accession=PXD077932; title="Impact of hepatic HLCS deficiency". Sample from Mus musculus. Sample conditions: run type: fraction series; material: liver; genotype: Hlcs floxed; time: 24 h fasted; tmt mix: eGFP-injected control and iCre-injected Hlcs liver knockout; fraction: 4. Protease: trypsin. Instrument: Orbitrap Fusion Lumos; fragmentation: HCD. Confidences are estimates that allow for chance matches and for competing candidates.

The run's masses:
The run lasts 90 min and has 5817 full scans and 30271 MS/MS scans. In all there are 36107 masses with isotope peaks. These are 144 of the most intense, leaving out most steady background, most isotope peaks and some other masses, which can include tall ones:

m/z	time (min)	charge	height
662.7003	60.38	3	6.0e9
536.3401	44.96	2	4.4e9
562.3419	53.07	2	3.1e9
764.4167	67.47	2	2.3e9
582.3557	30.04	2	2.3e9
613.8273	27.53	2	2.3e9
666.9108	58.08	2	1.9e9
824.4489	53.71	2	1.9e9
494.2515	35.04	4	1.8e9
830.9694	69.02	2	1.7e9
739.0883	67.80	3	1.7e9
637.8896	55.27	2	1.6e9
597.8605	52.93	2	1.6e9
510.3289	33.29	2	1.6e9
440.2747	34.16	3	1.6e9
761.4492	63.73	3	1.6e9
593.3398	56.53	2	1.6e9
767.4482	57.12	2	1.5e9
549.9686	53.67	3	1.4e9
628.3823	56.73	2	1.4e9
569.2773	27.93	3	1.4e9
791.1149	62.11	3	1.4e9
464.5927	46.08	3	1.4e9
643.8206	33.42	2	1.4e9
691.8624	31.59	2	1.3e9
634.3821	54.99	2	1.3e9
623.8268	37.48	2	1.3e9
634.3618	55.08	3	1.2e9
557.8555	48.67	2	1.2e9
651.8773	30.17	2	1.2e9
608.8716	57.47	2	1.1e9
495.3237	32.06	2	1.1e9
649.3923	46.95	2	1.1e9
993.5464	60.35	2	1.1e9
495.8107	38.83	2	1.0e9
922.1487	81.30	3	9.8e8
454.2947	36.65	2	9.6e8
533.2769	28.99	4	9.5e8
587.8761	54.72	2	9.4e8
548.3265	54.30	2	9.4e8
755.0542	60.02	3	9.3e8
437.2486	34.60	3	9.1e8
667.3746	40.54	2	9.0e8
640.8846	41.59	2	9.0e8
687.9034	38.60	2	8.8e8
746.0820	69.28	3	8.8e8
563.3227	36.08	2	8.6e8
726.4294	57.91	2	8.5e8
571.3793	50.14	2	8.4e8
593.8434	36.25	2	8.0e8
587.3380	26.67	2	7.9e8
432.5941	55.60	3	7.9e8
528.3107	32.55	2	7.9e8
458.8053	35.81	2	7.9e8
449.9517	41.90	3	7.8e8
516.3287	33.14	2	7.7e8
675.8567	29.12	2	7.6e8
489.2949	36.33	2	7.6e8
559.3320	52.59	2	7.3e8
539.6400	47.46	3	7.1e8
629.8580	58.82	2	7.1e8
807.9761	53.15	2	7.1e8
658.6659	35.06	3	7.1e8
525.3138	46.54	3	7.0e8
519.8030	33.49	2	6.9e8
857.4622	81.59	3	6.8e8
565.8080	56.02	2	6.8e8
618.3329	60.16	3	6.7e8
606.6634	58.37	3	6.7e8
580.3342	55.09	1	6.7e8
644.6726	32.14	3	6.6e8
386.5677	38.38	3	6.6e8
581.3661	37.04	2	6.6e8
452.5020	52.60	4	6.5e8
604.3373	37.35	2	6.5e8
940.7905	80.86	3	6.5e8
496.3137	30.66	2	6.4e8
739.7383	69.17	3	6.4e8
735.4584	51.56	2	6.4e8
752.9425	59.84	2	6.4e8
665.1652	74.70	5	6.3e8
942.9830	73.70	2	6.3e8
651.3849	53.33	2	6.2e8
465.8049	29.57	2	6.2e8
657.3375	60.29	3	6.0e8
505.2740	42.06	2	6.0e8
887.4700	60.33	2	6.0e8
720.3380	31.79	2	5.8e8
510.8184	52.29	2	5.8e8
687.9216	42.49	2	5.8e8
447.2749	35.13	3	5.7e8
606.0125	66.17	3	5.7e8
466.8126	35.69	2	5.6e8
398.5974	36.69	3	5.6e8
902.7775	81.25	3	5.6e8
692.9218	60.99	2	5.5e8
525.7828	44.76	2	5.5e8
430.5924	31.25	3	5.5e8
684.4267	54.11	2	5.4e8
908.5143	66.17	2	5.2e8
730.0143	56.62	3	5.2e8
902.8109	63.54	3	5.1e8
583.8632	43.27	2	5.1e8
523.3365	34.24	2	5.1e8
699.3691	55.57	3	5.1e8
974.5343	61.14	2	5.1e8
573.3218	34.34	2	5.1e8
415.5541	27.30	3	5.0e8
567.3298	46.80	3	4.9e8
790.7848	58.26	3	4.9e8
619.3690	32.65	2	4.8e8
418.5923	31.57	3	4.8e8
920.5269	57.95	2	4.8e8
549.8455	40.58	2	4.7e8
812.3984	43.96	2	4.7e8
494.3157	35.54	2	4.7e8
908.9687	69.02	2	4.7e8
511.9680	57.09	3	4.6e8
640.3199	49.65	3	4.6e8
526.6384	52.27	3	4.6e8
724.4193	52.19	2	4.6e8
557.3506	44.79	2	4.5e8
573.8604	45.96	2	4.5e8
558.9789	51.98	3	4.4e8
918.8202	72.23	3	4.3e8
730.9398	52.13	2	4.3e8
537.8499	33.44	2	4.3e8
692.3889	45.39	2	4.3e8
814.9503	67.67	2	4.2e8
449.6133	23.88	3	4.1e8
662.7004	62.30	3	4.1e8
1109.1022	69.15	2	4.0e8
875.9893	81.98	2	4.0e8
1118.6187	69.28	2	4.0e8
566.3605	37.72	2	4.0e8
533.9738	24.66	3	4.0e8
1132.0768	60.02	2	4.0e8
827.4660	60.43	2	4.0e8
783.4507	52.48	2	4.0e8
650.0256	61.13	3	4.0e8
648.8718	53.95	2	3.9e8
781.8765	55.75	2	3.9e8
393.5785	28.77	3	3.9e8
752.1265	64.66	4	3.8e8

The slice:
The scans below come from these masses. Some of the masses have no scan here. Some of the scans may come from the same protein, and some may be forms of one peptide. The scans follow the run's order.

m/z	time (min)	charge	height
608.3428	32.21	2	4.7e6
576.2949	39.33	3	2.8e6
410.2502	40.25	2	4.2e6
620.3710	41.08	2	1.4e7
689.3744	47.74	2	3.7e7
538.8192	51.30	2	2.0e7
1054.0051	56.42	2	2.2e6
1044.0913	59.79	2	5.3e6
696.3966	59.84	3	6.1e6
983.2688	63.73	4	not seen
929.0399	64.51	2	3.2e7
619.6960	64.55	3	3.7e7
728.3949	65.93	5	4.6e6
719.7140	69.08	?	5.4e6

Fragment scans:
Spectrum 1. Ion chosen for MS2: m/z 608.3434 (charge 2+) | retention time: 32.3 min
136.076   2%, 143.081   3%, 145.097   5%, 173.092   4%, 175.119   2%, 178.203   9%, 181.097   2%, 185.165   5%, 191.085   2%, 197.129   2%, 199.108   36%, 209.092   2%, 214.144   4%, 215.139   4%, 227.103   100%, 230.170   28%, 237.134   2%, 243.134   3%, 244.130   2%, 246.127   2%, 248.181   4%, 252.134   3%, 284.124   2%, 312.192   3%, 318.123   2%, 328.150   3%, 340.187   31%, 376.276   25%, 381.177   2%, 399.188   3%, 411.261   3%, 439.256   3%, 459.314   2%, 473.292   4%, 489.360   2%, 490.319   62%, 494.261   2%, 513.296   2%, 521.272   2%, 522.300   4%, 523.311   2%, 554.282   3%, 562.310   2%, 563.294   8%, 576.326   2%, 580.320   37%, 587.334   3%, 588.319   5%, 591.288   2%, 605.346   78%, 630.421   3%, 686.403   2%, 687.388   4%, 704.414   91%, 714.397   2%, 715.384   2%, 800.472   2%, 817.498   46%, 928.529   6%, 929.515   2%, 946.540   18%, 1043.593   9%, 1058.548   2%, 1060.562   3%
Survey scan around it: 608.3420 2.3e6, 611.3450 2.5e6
Fragment annotation: 376.276 y1 +K[+229.1629]; 490.319 y2 +N; 605.346 y3 +D; 704.414 y4 +V; 817.498 y5 +I; 946.540 y6 +E; 1043.593 y7 +P; 522.300 y7^2; 173.092 b2 +AT; 399.188 b4 +PE; 473.292 y2-NH3; 587.334 y3-H2O; 588.319 y3-NH3; 686.403 y4-H2O; 687.388 y4-NH3; 800.472 y5-NH3; 928.529 y6-H2O; 929.515 y6-NH3; 513.296 y7-H2O^2; 252.134 b3-H2O; 381.177 b4-H2O; 494.261 b5-H2O; 145.097 a2; 181.097 int TP-H2O; 199.108 int TP; 209.092 int PE-H2O; 215.139 int EI-CO; 227.103 int PE; 243.134 int EI; 328.150 int TPE; 340.187 int PEI; 439.256 int PEIV; 554.282 int PEIVD; 230.170 intact tag
Candidate sequences:
1. ATPEIVDNK[+229.1629]	0.99
From: Filamin-B (Flnb, Q80X90)

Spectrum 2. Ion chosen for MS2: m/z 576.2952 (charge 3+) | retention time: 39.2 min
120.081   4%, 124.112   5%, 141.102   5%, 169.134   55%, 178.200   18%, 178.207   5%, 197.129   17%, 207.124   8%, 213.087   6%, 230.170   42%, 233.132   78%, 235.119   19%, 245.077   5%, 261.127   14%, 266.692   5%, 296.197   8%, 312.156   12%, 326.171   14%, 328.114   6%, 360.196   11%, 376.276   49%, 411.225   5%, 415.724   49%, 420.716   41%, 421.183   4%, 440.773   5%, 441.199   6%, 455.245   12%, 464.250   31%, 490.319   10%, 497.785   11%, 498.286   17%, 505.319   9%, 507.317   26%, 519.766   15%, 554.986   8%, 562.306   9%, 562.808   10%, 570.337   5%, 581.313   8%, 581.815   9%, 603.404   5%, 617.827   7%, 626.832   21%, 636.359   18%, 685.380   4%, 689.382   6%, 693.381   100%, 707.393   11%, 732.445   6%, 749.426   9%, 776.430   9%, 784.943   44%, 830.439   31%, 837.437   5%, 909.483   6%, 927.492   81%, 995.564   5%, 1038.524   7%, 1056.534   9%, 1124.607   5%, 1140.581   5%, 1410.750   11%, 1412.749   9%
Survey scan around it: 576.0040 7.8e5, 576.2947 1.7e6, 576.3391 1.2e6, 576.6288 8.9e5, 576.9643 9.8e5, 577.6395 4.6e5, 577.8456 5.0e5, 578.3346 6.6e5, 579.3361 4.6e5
Fragment annotation: 376.276 y1 +K[+229.1629]; 507.317 y2 +M; 636.359 y3 +E; 693.381 y4 +G; 830.439 y5 +H; 415.724 y5^2; 927.492 y6 +P; 464.250 y6^2; 1056.534 y7 +E; 626.832 y9^2 +PV; 261.127 b2 +M[+15.9949]I; 360.196 b3 +V; 909.483 y6-H2O; 455.245 y6-H2O^2; 1038.524 y7-H2O; 519.766 y7-H2O^2; 617.827 y9-H2O^2; 197.129 b2-CH4SO; 296.197 b3-CH4SO; 411.225 b4-CH4SO; 233.132 a2; 207.124 int PH-CO; 213.087 int DP; 235.119 int PH; 312.156 int VDP; 326.171 int PVE; 421.183 int EPHG; 441.199 int DPVE; 230.170 intact tag
Candidate sequences:
1. M[+15.9949]IVDPVEPHGEMK[+229.1629]	0.99
From: Transcription intermediary factor 1-beta (Trim28, Q62318)

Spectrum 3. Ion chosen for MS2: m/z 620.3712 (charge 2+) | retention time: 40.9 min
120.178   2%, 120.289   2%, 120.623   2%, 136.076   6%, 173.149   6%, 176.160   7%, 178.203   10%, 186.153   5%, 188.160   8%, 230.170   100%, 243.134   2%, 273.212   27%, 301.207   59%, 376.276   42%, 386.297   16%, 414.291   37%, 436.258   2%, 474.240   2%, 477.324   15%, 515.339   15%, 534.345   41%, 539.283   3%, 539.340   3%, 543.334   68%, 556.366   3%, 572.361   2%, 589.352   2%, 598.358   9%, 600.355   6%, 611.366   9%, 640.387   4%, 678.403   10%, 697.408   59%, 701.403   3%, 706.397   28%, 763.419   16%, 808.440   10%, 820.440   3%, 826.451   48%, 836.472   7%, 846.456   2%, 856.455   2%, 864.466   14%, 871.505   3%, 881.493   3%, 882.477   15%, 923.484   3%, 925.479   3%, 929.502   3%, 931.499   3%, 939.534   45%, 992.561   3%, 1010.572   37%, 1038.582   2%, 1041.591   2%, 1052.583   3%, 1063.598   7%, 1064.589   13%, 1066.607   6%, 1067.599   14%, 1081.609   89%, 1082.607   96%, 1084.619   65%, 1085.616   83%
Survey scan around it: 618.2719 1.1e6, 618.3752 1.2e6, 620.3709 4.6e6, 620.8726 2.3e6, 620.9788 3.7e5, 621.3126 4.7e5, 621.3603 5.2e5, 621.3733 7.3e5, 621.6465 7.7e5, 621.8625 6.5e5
Fragment annotation: 376.276 y1 +K[+229.1629]; 477.324 y2 +T; 534.345 y3 +G; 697.408 y4 +Y; 826.451 y5 +E; 939.534 y6 +L; 301.207 b1 +[+229.1629]-A; 414.291 b2 +L; 543.334 b3 +E; 706.397 b4 +Y; 763.419 b5 +G; 864.466 b6 +T; 808.440 y5-H2O; 846.456 b6-H2O; 273.212 a1; 386.297 a2; 515.339 a3; 678.403 a4; 836.472 a6; 611.366 p-H2O^2; 243.134 int LE; 136.076 Imm-Y; 230.170 intact tag
Candidate sequences:
1. [+229.1629]-ALEYGTK[+229.1629]	0.99
From: Succinate--CoA ligase [ADP/GDP-forming] subunit alpha, mitochondrial (Suclg1, Q9WUM5)

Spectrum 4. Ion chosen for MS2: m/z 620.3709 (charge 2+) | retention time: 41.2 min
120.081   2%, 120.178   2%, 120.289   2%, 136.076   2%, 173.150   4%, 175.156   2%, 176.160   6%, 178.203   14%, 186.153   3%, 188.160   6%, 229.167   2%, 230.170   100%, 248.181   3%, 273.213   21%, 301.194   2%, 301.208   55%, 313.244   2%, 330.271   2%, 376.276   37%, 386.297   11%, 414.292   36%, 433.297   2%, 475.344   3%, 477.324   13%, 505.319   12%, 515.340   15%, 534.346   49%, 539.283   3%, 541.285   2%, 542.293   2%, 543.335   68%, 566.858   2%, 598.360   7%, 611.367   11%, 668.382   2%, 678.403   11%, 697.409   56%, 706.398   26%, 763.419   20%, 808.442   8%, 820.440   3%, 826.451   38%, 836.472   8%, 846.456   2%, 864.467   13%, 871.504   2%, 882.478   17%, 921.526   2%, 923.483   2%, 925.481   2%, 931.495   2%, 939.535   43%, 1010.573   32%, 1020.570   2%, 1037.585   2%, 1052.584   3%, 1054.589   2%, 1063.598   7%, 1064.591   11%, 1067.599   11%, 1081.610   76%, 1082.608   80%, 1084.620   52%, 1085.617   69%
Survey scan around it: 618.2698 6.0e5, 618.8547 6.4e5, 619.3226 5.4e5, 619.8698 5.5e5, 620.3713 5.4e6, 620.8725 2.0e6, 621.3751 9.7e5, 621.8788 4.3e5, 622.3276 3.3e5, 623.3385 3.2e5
Same precursor as scan 3 and at about the same time. The peaks in common include scan 3's b5, b6, y1, y2, y3, y4, y5 and y6.
Fragment annotation: 376.276 y1 +K[+229.1629]; 477.324 y2 +T; 534.346 y3 +G; 697.409 y4 +Y; 826.451 y5 +E; 939.535 y6 +L; 301.208 b1 +[+229.1629]-A; 414.292 b2 +L; 543.335 b3 +E; 706.398 b4 +Y; 763.419 b5 +G; 864.467 b6 +T; 808.442 y5-H2O; 921.526 y6-H2O; 846.456 b6-H2O; 273.213 a1; 386.297 a2; 515.340 a3; 678.403 a4; 836.472 a6; 611.367 p-H2O^2; 136.076 Imm-Y; 230.170 intact tag
Candidate sequences:
1. [+229.1629]-ALEYGTK[+229.1629]	0.99
From: Succinate--CoA ligase [ADP/GDP-forming] subunit alpha, mitochondrial (Suclg1, Q9WUM5)

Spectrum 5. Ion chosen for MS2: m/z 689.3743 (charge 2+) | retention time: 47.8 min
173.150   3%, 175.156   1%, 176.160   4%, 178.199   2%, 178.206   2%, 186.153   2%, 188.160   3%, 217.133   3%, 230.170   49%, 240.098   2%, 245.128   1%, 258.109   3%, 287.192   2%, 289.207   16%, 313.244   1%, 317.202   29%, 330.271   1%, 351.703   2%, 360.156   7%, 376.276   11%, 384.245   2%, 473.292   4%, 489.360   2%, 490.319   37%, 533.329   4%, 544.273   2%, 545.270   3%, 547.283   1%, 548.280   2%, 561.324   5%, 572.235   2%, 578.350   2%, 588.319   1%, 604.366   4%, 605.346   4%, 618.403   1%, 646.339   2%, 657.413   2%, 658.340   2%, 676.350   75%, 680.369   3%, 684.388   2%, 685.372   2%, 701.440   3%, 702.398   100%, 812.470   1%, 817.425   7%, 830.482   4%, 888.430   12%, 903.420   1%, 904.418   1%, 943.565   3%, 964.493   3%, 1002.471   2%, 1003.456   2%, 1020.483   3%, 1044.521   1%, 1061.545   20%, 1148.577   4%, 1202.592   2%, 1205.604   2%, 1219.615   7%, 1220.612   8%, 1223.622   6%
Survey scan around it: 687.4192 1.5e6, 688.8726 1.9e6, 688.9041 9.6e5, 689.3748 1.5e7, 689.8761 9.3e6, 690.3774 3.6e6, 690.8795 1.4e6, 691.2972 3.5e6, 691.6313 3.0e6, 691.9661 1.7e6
Fragment annotation: 376.276 y1 +K[+229.1629]; 490.319 y2 +N; 605.346 y3 +D; 702.398 y4 +P; 351.703 y4^2; 817.425 y5 +D; 964.493 y6 +F; 1061.545 y7 +P; 317.202 b1 +[+229.1629]-S; 561.324 b3 +PF; 676.350 b4 +D; 888.430 b6 +PD; 1002.471 b7 +N; 473.292 y2-NH3; 588.319 y3-NH3; 684.388 y4-H2O; 685.372 y4-NH3; 1044.521 y7-NH3; 658.340 b4-H2O; 289.207 a1; 533.329 a3; 680.369 p-H2O^2; 217.133 int PF-CO; 245.128 int PF; 360.156 int PFD; 572.235 int PFDPD; 230.170 intact tag
Candidate sequences:
1. [+229.1629]-SPFDPDNK[+229.1629]	0.99
From: Sarcosine dehydrogenase, mitochondrial (Sardh, Q99LB7)

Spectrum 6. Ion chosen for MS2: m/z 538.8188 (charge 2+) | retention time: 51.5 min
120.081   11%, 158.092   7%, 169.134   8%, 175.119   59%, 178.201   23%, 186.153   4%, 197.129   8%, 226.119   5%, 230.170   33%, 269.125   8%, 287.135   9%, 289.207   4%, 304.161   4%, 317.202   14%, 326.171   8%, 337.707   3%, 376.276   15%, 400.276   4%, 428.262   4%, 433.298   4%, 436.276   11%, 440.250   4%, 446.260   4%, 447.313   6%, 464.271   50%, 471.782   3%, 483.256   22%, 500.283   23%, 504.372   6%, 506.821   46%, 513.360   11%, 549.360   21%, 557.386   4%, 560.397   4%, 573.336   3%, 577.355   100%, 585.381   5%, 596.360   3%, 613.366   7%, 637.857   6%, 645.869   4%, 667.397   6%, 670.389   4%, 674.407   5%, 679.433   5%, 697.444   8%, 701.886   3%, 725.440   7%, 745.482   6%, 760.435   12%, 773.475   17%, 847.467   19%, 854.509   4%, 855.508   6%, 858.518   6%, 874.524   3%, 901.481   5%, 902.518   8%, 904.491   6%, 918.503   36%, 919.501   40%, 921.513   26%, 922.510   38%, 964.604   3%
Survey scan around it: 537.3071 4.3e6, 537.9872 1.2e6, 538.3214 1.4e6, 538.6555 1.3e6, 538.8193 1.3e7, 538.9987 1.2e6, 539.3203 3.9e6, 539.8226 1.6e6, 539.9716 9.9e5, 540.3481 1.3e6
Fragment annotation: 175.119 y1 +R; 304.161 y2 +E; 500.283 y4 +PV; 613.366 y5 +I; 760.435 y6 +F; 317.202 b1 +[+229.1629]-S; 464.271 b2 +F; 577.355 b3 +I; 674.407 b4 +P; 773.475 b5 +V; 902.518 b6 +E; 158.092 y1-NH3; 287.135 y2-NH3; 483.256 y4-NH3; 446.260 b2-H2O; 289.207 a1; 436.276 a2; 549.360 a3; 745.482 a5; 874.524 a6; 169.134 int PV-CO; 197.129 int PV; 326.171 int PVE; 120.081 Imm-F; 230.170 intact tag
Candidate sequences:
1. [+229.1629]-SFIPVER	0.99
From: Acyl-coenzyme A thioesterase 1 (Acot1, O55137) (or a close relative)

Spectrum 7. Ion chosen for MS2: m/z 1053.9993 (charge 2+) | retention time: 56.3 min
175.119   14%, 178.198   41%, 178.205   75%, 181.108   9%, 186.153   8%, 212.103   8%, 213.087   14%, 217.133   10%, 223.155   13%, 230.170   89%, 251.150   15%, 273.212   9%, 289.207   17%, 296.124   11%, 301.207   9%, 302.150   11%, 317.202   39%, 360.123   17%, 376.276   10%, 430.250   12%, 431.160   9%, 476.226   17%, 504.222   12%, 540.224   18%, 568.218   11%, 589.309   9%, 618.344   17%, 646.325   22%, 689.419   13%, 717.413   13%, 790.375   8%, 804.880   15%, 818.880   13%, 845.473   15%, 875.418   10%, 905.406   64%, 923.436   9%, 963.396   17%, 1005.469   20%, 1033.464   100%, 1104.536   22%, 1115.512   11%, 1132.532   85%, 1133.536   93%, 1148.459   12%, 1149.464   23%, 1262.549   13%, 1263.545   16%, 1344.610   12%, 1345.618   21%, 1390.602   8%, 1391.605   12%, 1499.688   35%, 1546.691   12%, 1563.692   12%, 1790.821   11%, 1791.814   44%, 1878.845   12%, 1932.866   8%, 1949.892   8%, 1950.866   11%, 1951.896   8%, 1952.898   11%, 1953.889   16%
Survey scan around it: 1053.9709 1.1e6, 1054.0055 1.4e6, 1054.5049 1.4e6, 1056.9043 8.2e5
Fragment annotation: 175.119 y1 +R; 963.396 y8; 1262.549 y11 +IGE; 1390.602 y12 +Q; 1546.691 y14 +GV; 1790.821 y16 +PF; 317.202 b1 +[+229.1629]-S; 618.344 b4 +PFG; 717.413 b5 +V; 845.473 b6 +Q; 1932.866 b16; 289.207 a1; 689.419 a5; 230.170 intact tag; 1263.545 y11 M+1; 1391.605 y12 M+1
Candidate sequences:
1. [+229.1629]-SPFGVQIGEAC[+57.0215]NPN[+0.9840]AC[+57.0215]R	0.30
2. [+229.1629]-SPFGVQIGEAC[+57.0215]N[+0.9840]PNAC[+57.0215]R	0.20
These differ only in where the modification sits.
From: Filamin-B (Flnb, Q80X90), if the peptide is right

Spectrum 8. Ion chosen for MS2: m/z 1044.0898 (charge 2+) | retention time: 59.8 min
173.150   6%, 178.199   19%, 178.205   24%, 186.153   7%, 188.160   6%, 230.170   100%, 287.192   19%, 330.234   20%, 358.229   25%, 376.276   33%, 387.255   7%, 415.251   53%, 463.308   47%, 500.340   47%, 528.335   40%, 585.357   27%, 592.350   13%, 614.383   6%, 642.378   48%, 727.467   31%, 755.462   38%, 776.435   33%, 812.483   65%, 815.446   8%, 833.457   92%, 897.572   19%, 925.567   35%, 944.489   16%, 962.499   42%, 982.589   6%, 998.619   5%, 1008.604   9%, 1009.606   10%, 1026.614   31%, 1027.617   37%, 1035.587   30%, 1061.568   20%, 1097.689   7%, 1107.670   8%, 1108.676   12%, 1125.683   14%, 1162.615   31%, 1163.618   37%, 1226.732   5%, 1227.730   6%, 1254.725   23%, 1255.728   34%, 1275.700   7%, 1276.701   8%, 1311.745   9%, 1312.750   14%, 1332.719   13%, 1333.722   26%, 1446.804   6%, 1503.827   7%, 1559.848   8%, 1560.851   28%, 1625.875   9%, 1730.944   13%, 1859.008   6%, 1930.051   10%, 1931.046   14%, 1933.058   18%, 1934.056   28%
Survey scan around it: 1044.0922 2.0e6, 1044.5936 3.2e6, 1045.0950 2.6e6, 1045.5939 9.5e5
Fragment annotation: 376.276 y1 +K[+229.1629]; 463.308 y2 +S; 592.350 y3 +E; 776.435 y5 +PS; 833.457 y6 +G; 962.499 y7 +E; 1061.568 y8 +V; 1162.615 y9 +T; 1275.700 y10 +I; 1332.719 y11 +G; 1559.848 y14 +GGL; 287.192 b1 +[+229.1629]-G; 358.229 b2 +A; 415.251 b3 +G; 528.335 b4 +I; 585.357 b5 +G; 642.378 b6 +G; 755.462 b7 +L; 812.483 b8 +G; 925.567 b9 +I; 1026.614 b10 +T; 1125.683 b11 +V; 1254.725 b12 +E; 1311.745 b13 +G; 815.446 y6-H2O; 944.489 y7-H2O; 1008.604 b10-H2O; 1107.670 b11-H2O; 330.234 a2; 387.255 a3; 500.340 a4; 614.383 a6; 727.467 a7; 897.572 a9; 998.619 a10; 1097.689 a11; 1226.732 a12; 1035.587 p-NH3^2; 230.170 intact tag; 1009.606 b10-H2O M+1; 1027.617 b10 M+1; 1163.618 y9 M+1; 1227.730 a12 M+1; 1255.728 b12 M+1; 1276.701 y10 M+1; 1312.750 b13 M+1
Candidate sequences:
1. [+229.1629]-GAGIGGLGITVEGPSESK[+229.1629]	0.99
From: Filamin-B (Flnb, Q80X90)

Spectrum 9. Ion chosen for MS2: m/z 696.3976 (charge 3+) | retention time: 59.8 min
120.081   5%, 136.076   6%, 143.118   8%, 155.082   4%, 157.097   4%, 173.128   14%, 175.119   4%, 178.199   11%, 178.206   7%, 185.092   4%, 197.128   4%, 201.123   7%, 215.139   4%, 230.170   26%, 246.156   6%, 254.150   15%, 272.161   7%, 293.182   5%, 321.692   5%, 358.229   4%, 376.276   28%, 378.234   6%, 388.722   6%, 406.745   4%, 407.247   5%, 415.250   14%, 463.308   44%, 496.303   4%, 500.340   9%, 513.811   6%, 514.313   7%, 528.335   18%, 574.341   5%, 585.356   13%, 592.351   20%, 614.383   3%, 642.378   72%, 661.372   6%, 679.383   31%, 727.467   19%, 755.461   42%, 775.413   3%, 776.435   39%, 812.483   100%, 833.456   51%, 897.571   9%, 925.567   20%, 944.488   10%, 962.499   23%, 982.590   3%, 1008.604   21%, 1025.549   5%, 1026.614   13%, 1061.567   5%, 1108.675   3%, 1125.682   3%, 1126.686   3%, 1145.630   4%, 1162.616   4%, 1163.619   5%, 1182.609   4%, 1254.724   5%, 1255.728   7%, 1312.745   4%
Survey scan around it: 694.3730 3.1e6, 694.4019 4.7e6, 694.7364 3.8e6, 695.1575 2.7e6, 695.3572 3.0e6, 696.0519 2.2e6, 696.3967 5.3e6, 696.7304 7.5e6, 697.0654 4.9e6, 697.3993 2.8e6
The same neutral mass as scan 8, at another charge and at about the same time. Shared peaks include that scan's y1, y2, y3, y5, y6, y7, y8 and y9.
Fragment annotation: 376.276 y1 +K[+229.1629]; 463.308 y2 +S; 592.351 y3 +E; 679.383 y4 +S; 776.435 y5 +P; 388.722 y5^2; 833.456 y6 +G; 962.499 y7 +E; 1061.567 y8 +V; 1162.616 y9 +T; 358.229 b2 +[+229.1629]-GA; 415.250 b3 +G; 528.335 b4 +I; 585.356 b5 +G; 642.378 b6 +G; 755.461 b7 +L; 812.483 b8 +G; 925.567 b9 +I; 1026.614 b10 +T; 1125.682 b11 +V; 1254.724 b12 +E; 574.341 y3-H2O; 661.372 y4-H2O; 944.488 y7-H2O; 1008.604 b10-H2O; 500.340 a4; 614.383 a6; 727.467 a7; 897.571 a9; 155.082 int GP; 157.097 int PS-CO; 173.128 int TV-CO; 185.092 int PS; 197.128 int IT-H2O; 201.123 int TV; 215.139 int IT; 254.150 int GIT-H2O; 272.161 int GIT; 230.170 intact tag; 1126.686 b11 M+1; 1163.619 y9 M+1; 1255.728 b12 M+1
Candidate sequences:
1. [+229.1629]-GAGIGGLGITVEGPSESK[+229.1629]	0.99
From: Filamin-B (Flnb, Q80X90)

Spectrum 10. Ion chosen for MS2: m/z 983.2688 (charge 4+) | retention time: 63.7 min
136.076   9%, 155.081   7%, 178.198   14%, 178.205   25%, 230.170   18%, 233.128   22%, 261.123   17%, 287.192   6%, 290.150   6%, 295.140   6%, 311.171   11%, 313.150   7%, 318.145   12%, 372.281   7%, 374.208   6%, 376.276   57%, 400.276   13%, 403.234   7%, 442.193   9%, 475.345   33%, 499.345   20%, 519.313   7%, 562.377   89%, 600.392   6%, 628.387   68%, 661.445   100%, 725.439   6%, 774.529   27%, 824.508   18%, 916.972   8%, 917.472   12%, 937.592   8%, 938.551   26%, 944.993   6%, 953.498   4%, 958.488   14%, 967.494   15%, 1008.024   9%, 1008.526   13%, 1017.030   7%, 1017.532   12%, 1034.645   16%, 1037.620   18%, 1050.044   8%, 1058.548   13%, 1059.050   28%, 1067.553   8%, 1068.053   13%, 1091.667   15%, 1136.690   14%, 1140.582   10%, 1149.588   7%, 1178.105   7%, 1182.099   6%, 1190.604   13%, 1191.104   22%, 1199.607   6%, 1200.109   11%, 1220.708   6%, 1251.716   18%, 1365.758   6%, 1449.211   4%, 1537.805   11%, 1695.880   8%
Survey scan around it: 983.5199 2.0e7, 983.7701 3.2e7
Fragment annotation: 376.276 y1 +K[+229.1629]; 475.345 y2 +V; 562.377 y3 +S; 661.445 y4 +V; 774.529 y5 +I; 937.592 y6 +Y; 1034.645 y7 +P; 1091.667 y8 +G; 1220.708 y9 +E; 287.192 b1 +[+229.1629]-G; 400.276 b2 +L; 499.345 b3 +V; 628.387 b4 +E; 725.439 b5 +P; 824.508 b6 +V; 938.551 b7 +N; 1037.620 b8 +V; 1136.690 b9 +V; 1251.716 b10 +D; 1365.758 b11 +N; 1537.805 b13 +GD; 1695.880 b15 +GT; 916.972 b16^2 +H; 967.494 b17^2 +T; 1017.030 b18^2 +V; 1067.553 b19^2 +T; 1199.607 b21^2 +YT; 958.488 b17-H2O^2; 1008.024 b18-H2O^2; 1058.548 b19-H2O^2; 1140.582 b20-NH3^2; 1190.604 b21-H2O^2; 1191.104 b21-NH3^2; 372.281 a2; 600.392 a4; 155.081 int GP; 233.128 int PY-CO; 261.123 int PY; 295.140 int PSQ-H2O; 311.171 int PVN; 313.150 int PSQ; 318.145 int GPY; 374.208 int PYI; 442.193 int PSQE; 136.076 Imm-Y; 230.170 intact tag; 917.472 b16^2 M+1; 1008.526 b18-H2O^2 M+1; 1017.532 b18^2 M+1; 1059.050 b19-H2O^2 M+1; 1068.053 b19^2 M+1; 1200.109 b21^2 M+1
Candidate sequences:
1. [+229.1629]-GLVEPVNVVDNGDGTHTVTYTPSQEGPYIVSVK[+229.1629]	0.99
From: Filamin-B (Flnb, Q80X90)

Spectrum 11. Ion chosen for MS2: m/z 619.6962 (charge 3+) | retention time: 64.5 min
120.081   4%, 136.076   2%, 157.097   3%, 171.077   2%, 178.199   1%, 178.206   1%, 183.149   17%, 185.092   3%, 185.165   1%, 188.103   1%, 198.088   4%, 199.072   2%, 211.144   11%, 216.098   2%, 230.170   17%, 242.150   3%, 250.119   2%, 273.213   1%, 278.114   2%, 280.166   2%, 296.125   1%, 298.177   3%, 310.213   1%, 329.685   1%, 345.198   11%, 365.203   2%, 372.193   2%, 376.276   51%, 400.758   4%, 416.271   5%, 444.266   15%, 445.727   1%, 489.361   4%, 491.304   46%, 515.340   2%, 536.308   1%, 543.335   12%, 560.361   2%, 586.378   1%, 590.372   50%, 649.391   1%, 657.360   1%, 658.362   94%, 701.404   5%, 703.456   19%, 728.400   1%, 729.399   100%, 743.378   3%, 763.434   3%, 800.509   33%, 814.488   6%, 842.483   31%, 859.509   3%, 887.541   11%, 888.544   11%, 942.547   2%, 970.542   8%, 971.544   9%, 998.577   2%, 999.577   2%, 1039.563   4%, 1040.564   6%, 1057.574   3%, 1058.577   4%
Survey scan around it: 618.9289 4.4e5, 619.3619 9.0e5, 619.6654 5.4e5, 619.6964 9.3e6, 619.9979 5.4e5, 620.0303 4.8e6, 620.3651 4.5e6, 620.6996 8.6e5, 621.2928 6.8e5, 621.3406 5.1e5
Fragment annotation: 376.276 y1 +K[+229.1629]; 491.304 y2 +D; 590.372 y3 +V; 703.456 y4 +L; 800.509 y5 +P; 400.758 y5^2; 887.541 y6 +S; 345.198 b1 +[+229.1629]-D; 444.266 b2 +V; 543.335 b3 +V; 658.362 b4 +D; 729.399 b5 +A; 842.483 b6 +L; 970.542 b7 +Q; 1057.574 b8 +S; 998.577 y7-NH3; 1039.563 b8-H2O; 416.271 a2; 515.340 a3; 701.404 a5; 814.488 a6; 942.547 a7; 157.097 int SP-CO; 183.149 int PL-CO; 185.092 int SP; 188.103 int QS-CO; 198.088 int QS-H2O; 211.144 int PL; 216.098 int QS; 242.150 int LQ; 280.166 int SPL-H2O; 298.177 int SPL; 310.213 int PLV; 230.170 intact tag; 888.544 y6 M+1; 971.544 b7 M+1; 999.577 y7-NH3 M+1; 1058.577 b8 M+1
Candidate sequences:
1. [+229.1629]-DVVDALQSPLVDK[+229.1629]	0.99
From: Acyl-coenzyme A thioesterase 1 (Acot1, O55137)

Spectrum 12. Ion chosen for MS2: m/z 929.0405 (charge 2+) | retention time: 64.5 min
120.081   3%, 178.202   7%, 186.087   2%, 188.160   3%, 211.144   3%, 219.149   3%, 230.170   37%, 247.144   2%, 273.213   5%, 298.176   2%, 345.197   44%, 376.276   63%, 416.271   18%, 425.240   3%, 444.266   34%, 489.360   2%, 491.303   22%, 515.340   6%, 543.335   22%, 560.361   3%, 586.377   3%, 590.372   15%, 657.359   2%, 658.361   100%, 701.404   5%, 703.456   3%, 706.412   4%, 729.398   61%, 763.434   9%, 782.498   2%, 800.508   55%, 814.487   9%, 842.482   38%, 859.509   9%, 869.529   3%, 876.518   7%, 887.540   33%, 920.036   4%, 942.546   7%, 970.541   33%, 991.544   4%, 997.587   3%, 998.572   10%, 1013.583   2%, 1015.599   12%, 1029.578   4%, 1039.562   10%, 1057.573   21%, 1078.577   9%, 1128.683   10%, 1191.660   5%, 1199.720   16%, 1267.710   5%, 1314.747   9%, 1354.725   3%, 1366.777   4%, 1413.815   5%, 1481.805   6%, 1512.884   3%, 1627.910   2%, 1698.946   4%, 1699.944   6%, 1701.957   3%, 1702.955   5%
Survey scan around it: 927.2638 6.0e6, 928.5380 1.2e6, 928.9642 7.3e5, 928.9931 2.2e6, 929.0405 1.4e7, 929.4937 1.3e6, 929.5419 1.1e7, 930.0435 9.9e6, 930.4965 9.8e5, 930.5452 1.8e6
Same neutral mass as scan 11, in a different charge state and at about the same time. Recurring here: that scan's b7, b8, y1, y2, y3, y4, y5 and y6.
Fragment annotation: 376.276 y1 +K[+229.1629]; 491.303 y2 +D; 590.372 y3 +V; 703.456 y4 +L; 800.508 y5 +P; 887.540 y6 +S; 1015.599 y7 +Q; 1128.683 y8 +L; 1199.720 y9 +A; 1314.747 y10 +D; 1413.815 y11 +V; 1512.884 y12 +V; 345.197 b1 +[+229.1629]-D; 444.266 b2 +V; 543.335 b3 +V; 658.361 b4 +D; 729.398 b5 +A; 842.482 b6 +L; 970.541 b7 +Q; 1057.573 b8 +S; 1267.710 b10 +PL; 1366.777 b11 +V; 1481.805 b12 +D; 782.498 y5-H2O; 869.529 y6-H2O; 997.587 y7-H2O; 998.572 y7-NH3; 1039.562 b8-H2O; 416.271 a2; 515.340 a3; 701.404 a5; 814.487 a6; 942.546 a7; 1029.578 a8; 920.036 p-H2O^2; 211.144 int PL; 298.176 int SPL; 425.240 int PLVD; 230.170 intact tag
Candidate sequences:
1. [+229.1629]-DVVDALQSPLVDK[+229.1629]	0.99
From: Acyl-coenzyme A thioesterase 1 (Acot1, O55137)

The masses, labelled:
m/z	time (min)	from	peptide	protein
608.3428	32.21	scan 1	ATPEIVDNK[+229.1629]	Flnb
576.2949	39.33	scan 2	M[+15.9949]IVDPVEPHGEMK[+229.1629]	Trim28
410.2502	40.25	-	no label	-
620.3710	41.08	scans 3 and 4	[+229.1629]-ALEYGTK[+229.1629]	Suclg1
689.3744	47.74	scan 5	[+229.1629]-SPFDPDNK[+229.1629]	Sardh
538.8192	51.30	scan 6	[+229.1629]-SFIPVER	Acot1 (or a close relative)
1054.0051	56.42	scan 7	[+229.1629]-SPFGVQIGEAC[+57.0215]NPN[+0.9840]AC[+57.0215]R (only a guess)	Flnb, if the peptide is right
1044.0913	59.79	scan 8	[+229.1629]-GAGIGGLGITVEGPSESK[+229.1629]	Flnb
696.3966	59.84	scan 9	[+229.1629]-GAGIGGLGITVEGPSESK[+229.1629]	Flnb
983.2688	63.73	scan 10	[+229.1629]-GLVEPVNVVDNGDGTHTVTYTPSQEGPYIVSVK[+229.1629]	Flnb
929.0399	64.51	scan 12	[+229.1629]-DVVDALQSPLVDK[+229.1629]	Acot1
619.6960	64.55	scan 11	[+229.1629]-DVVDALQSPLVDK[+229.1629]	Acot1
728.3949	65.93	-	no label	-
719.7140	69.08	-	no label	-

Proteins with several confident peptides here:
- Scans 1, 8, 9 and 10: 3 peptides of Filamin-B (Flnb, Q80X90). These scans cover residues 1355-1372, 1464-1496 and 1772-1780 of its 2602 residues. Scan 7 may belong here too.
- Scans 6, 11 and 12: 2 peptides of Acyl-coenzyme A thioesterase 1 (Acot1, O55137). These scans cover residues 291-303 and 305-311 of its 419 residues. 1 of the peptides could also come from a close relative.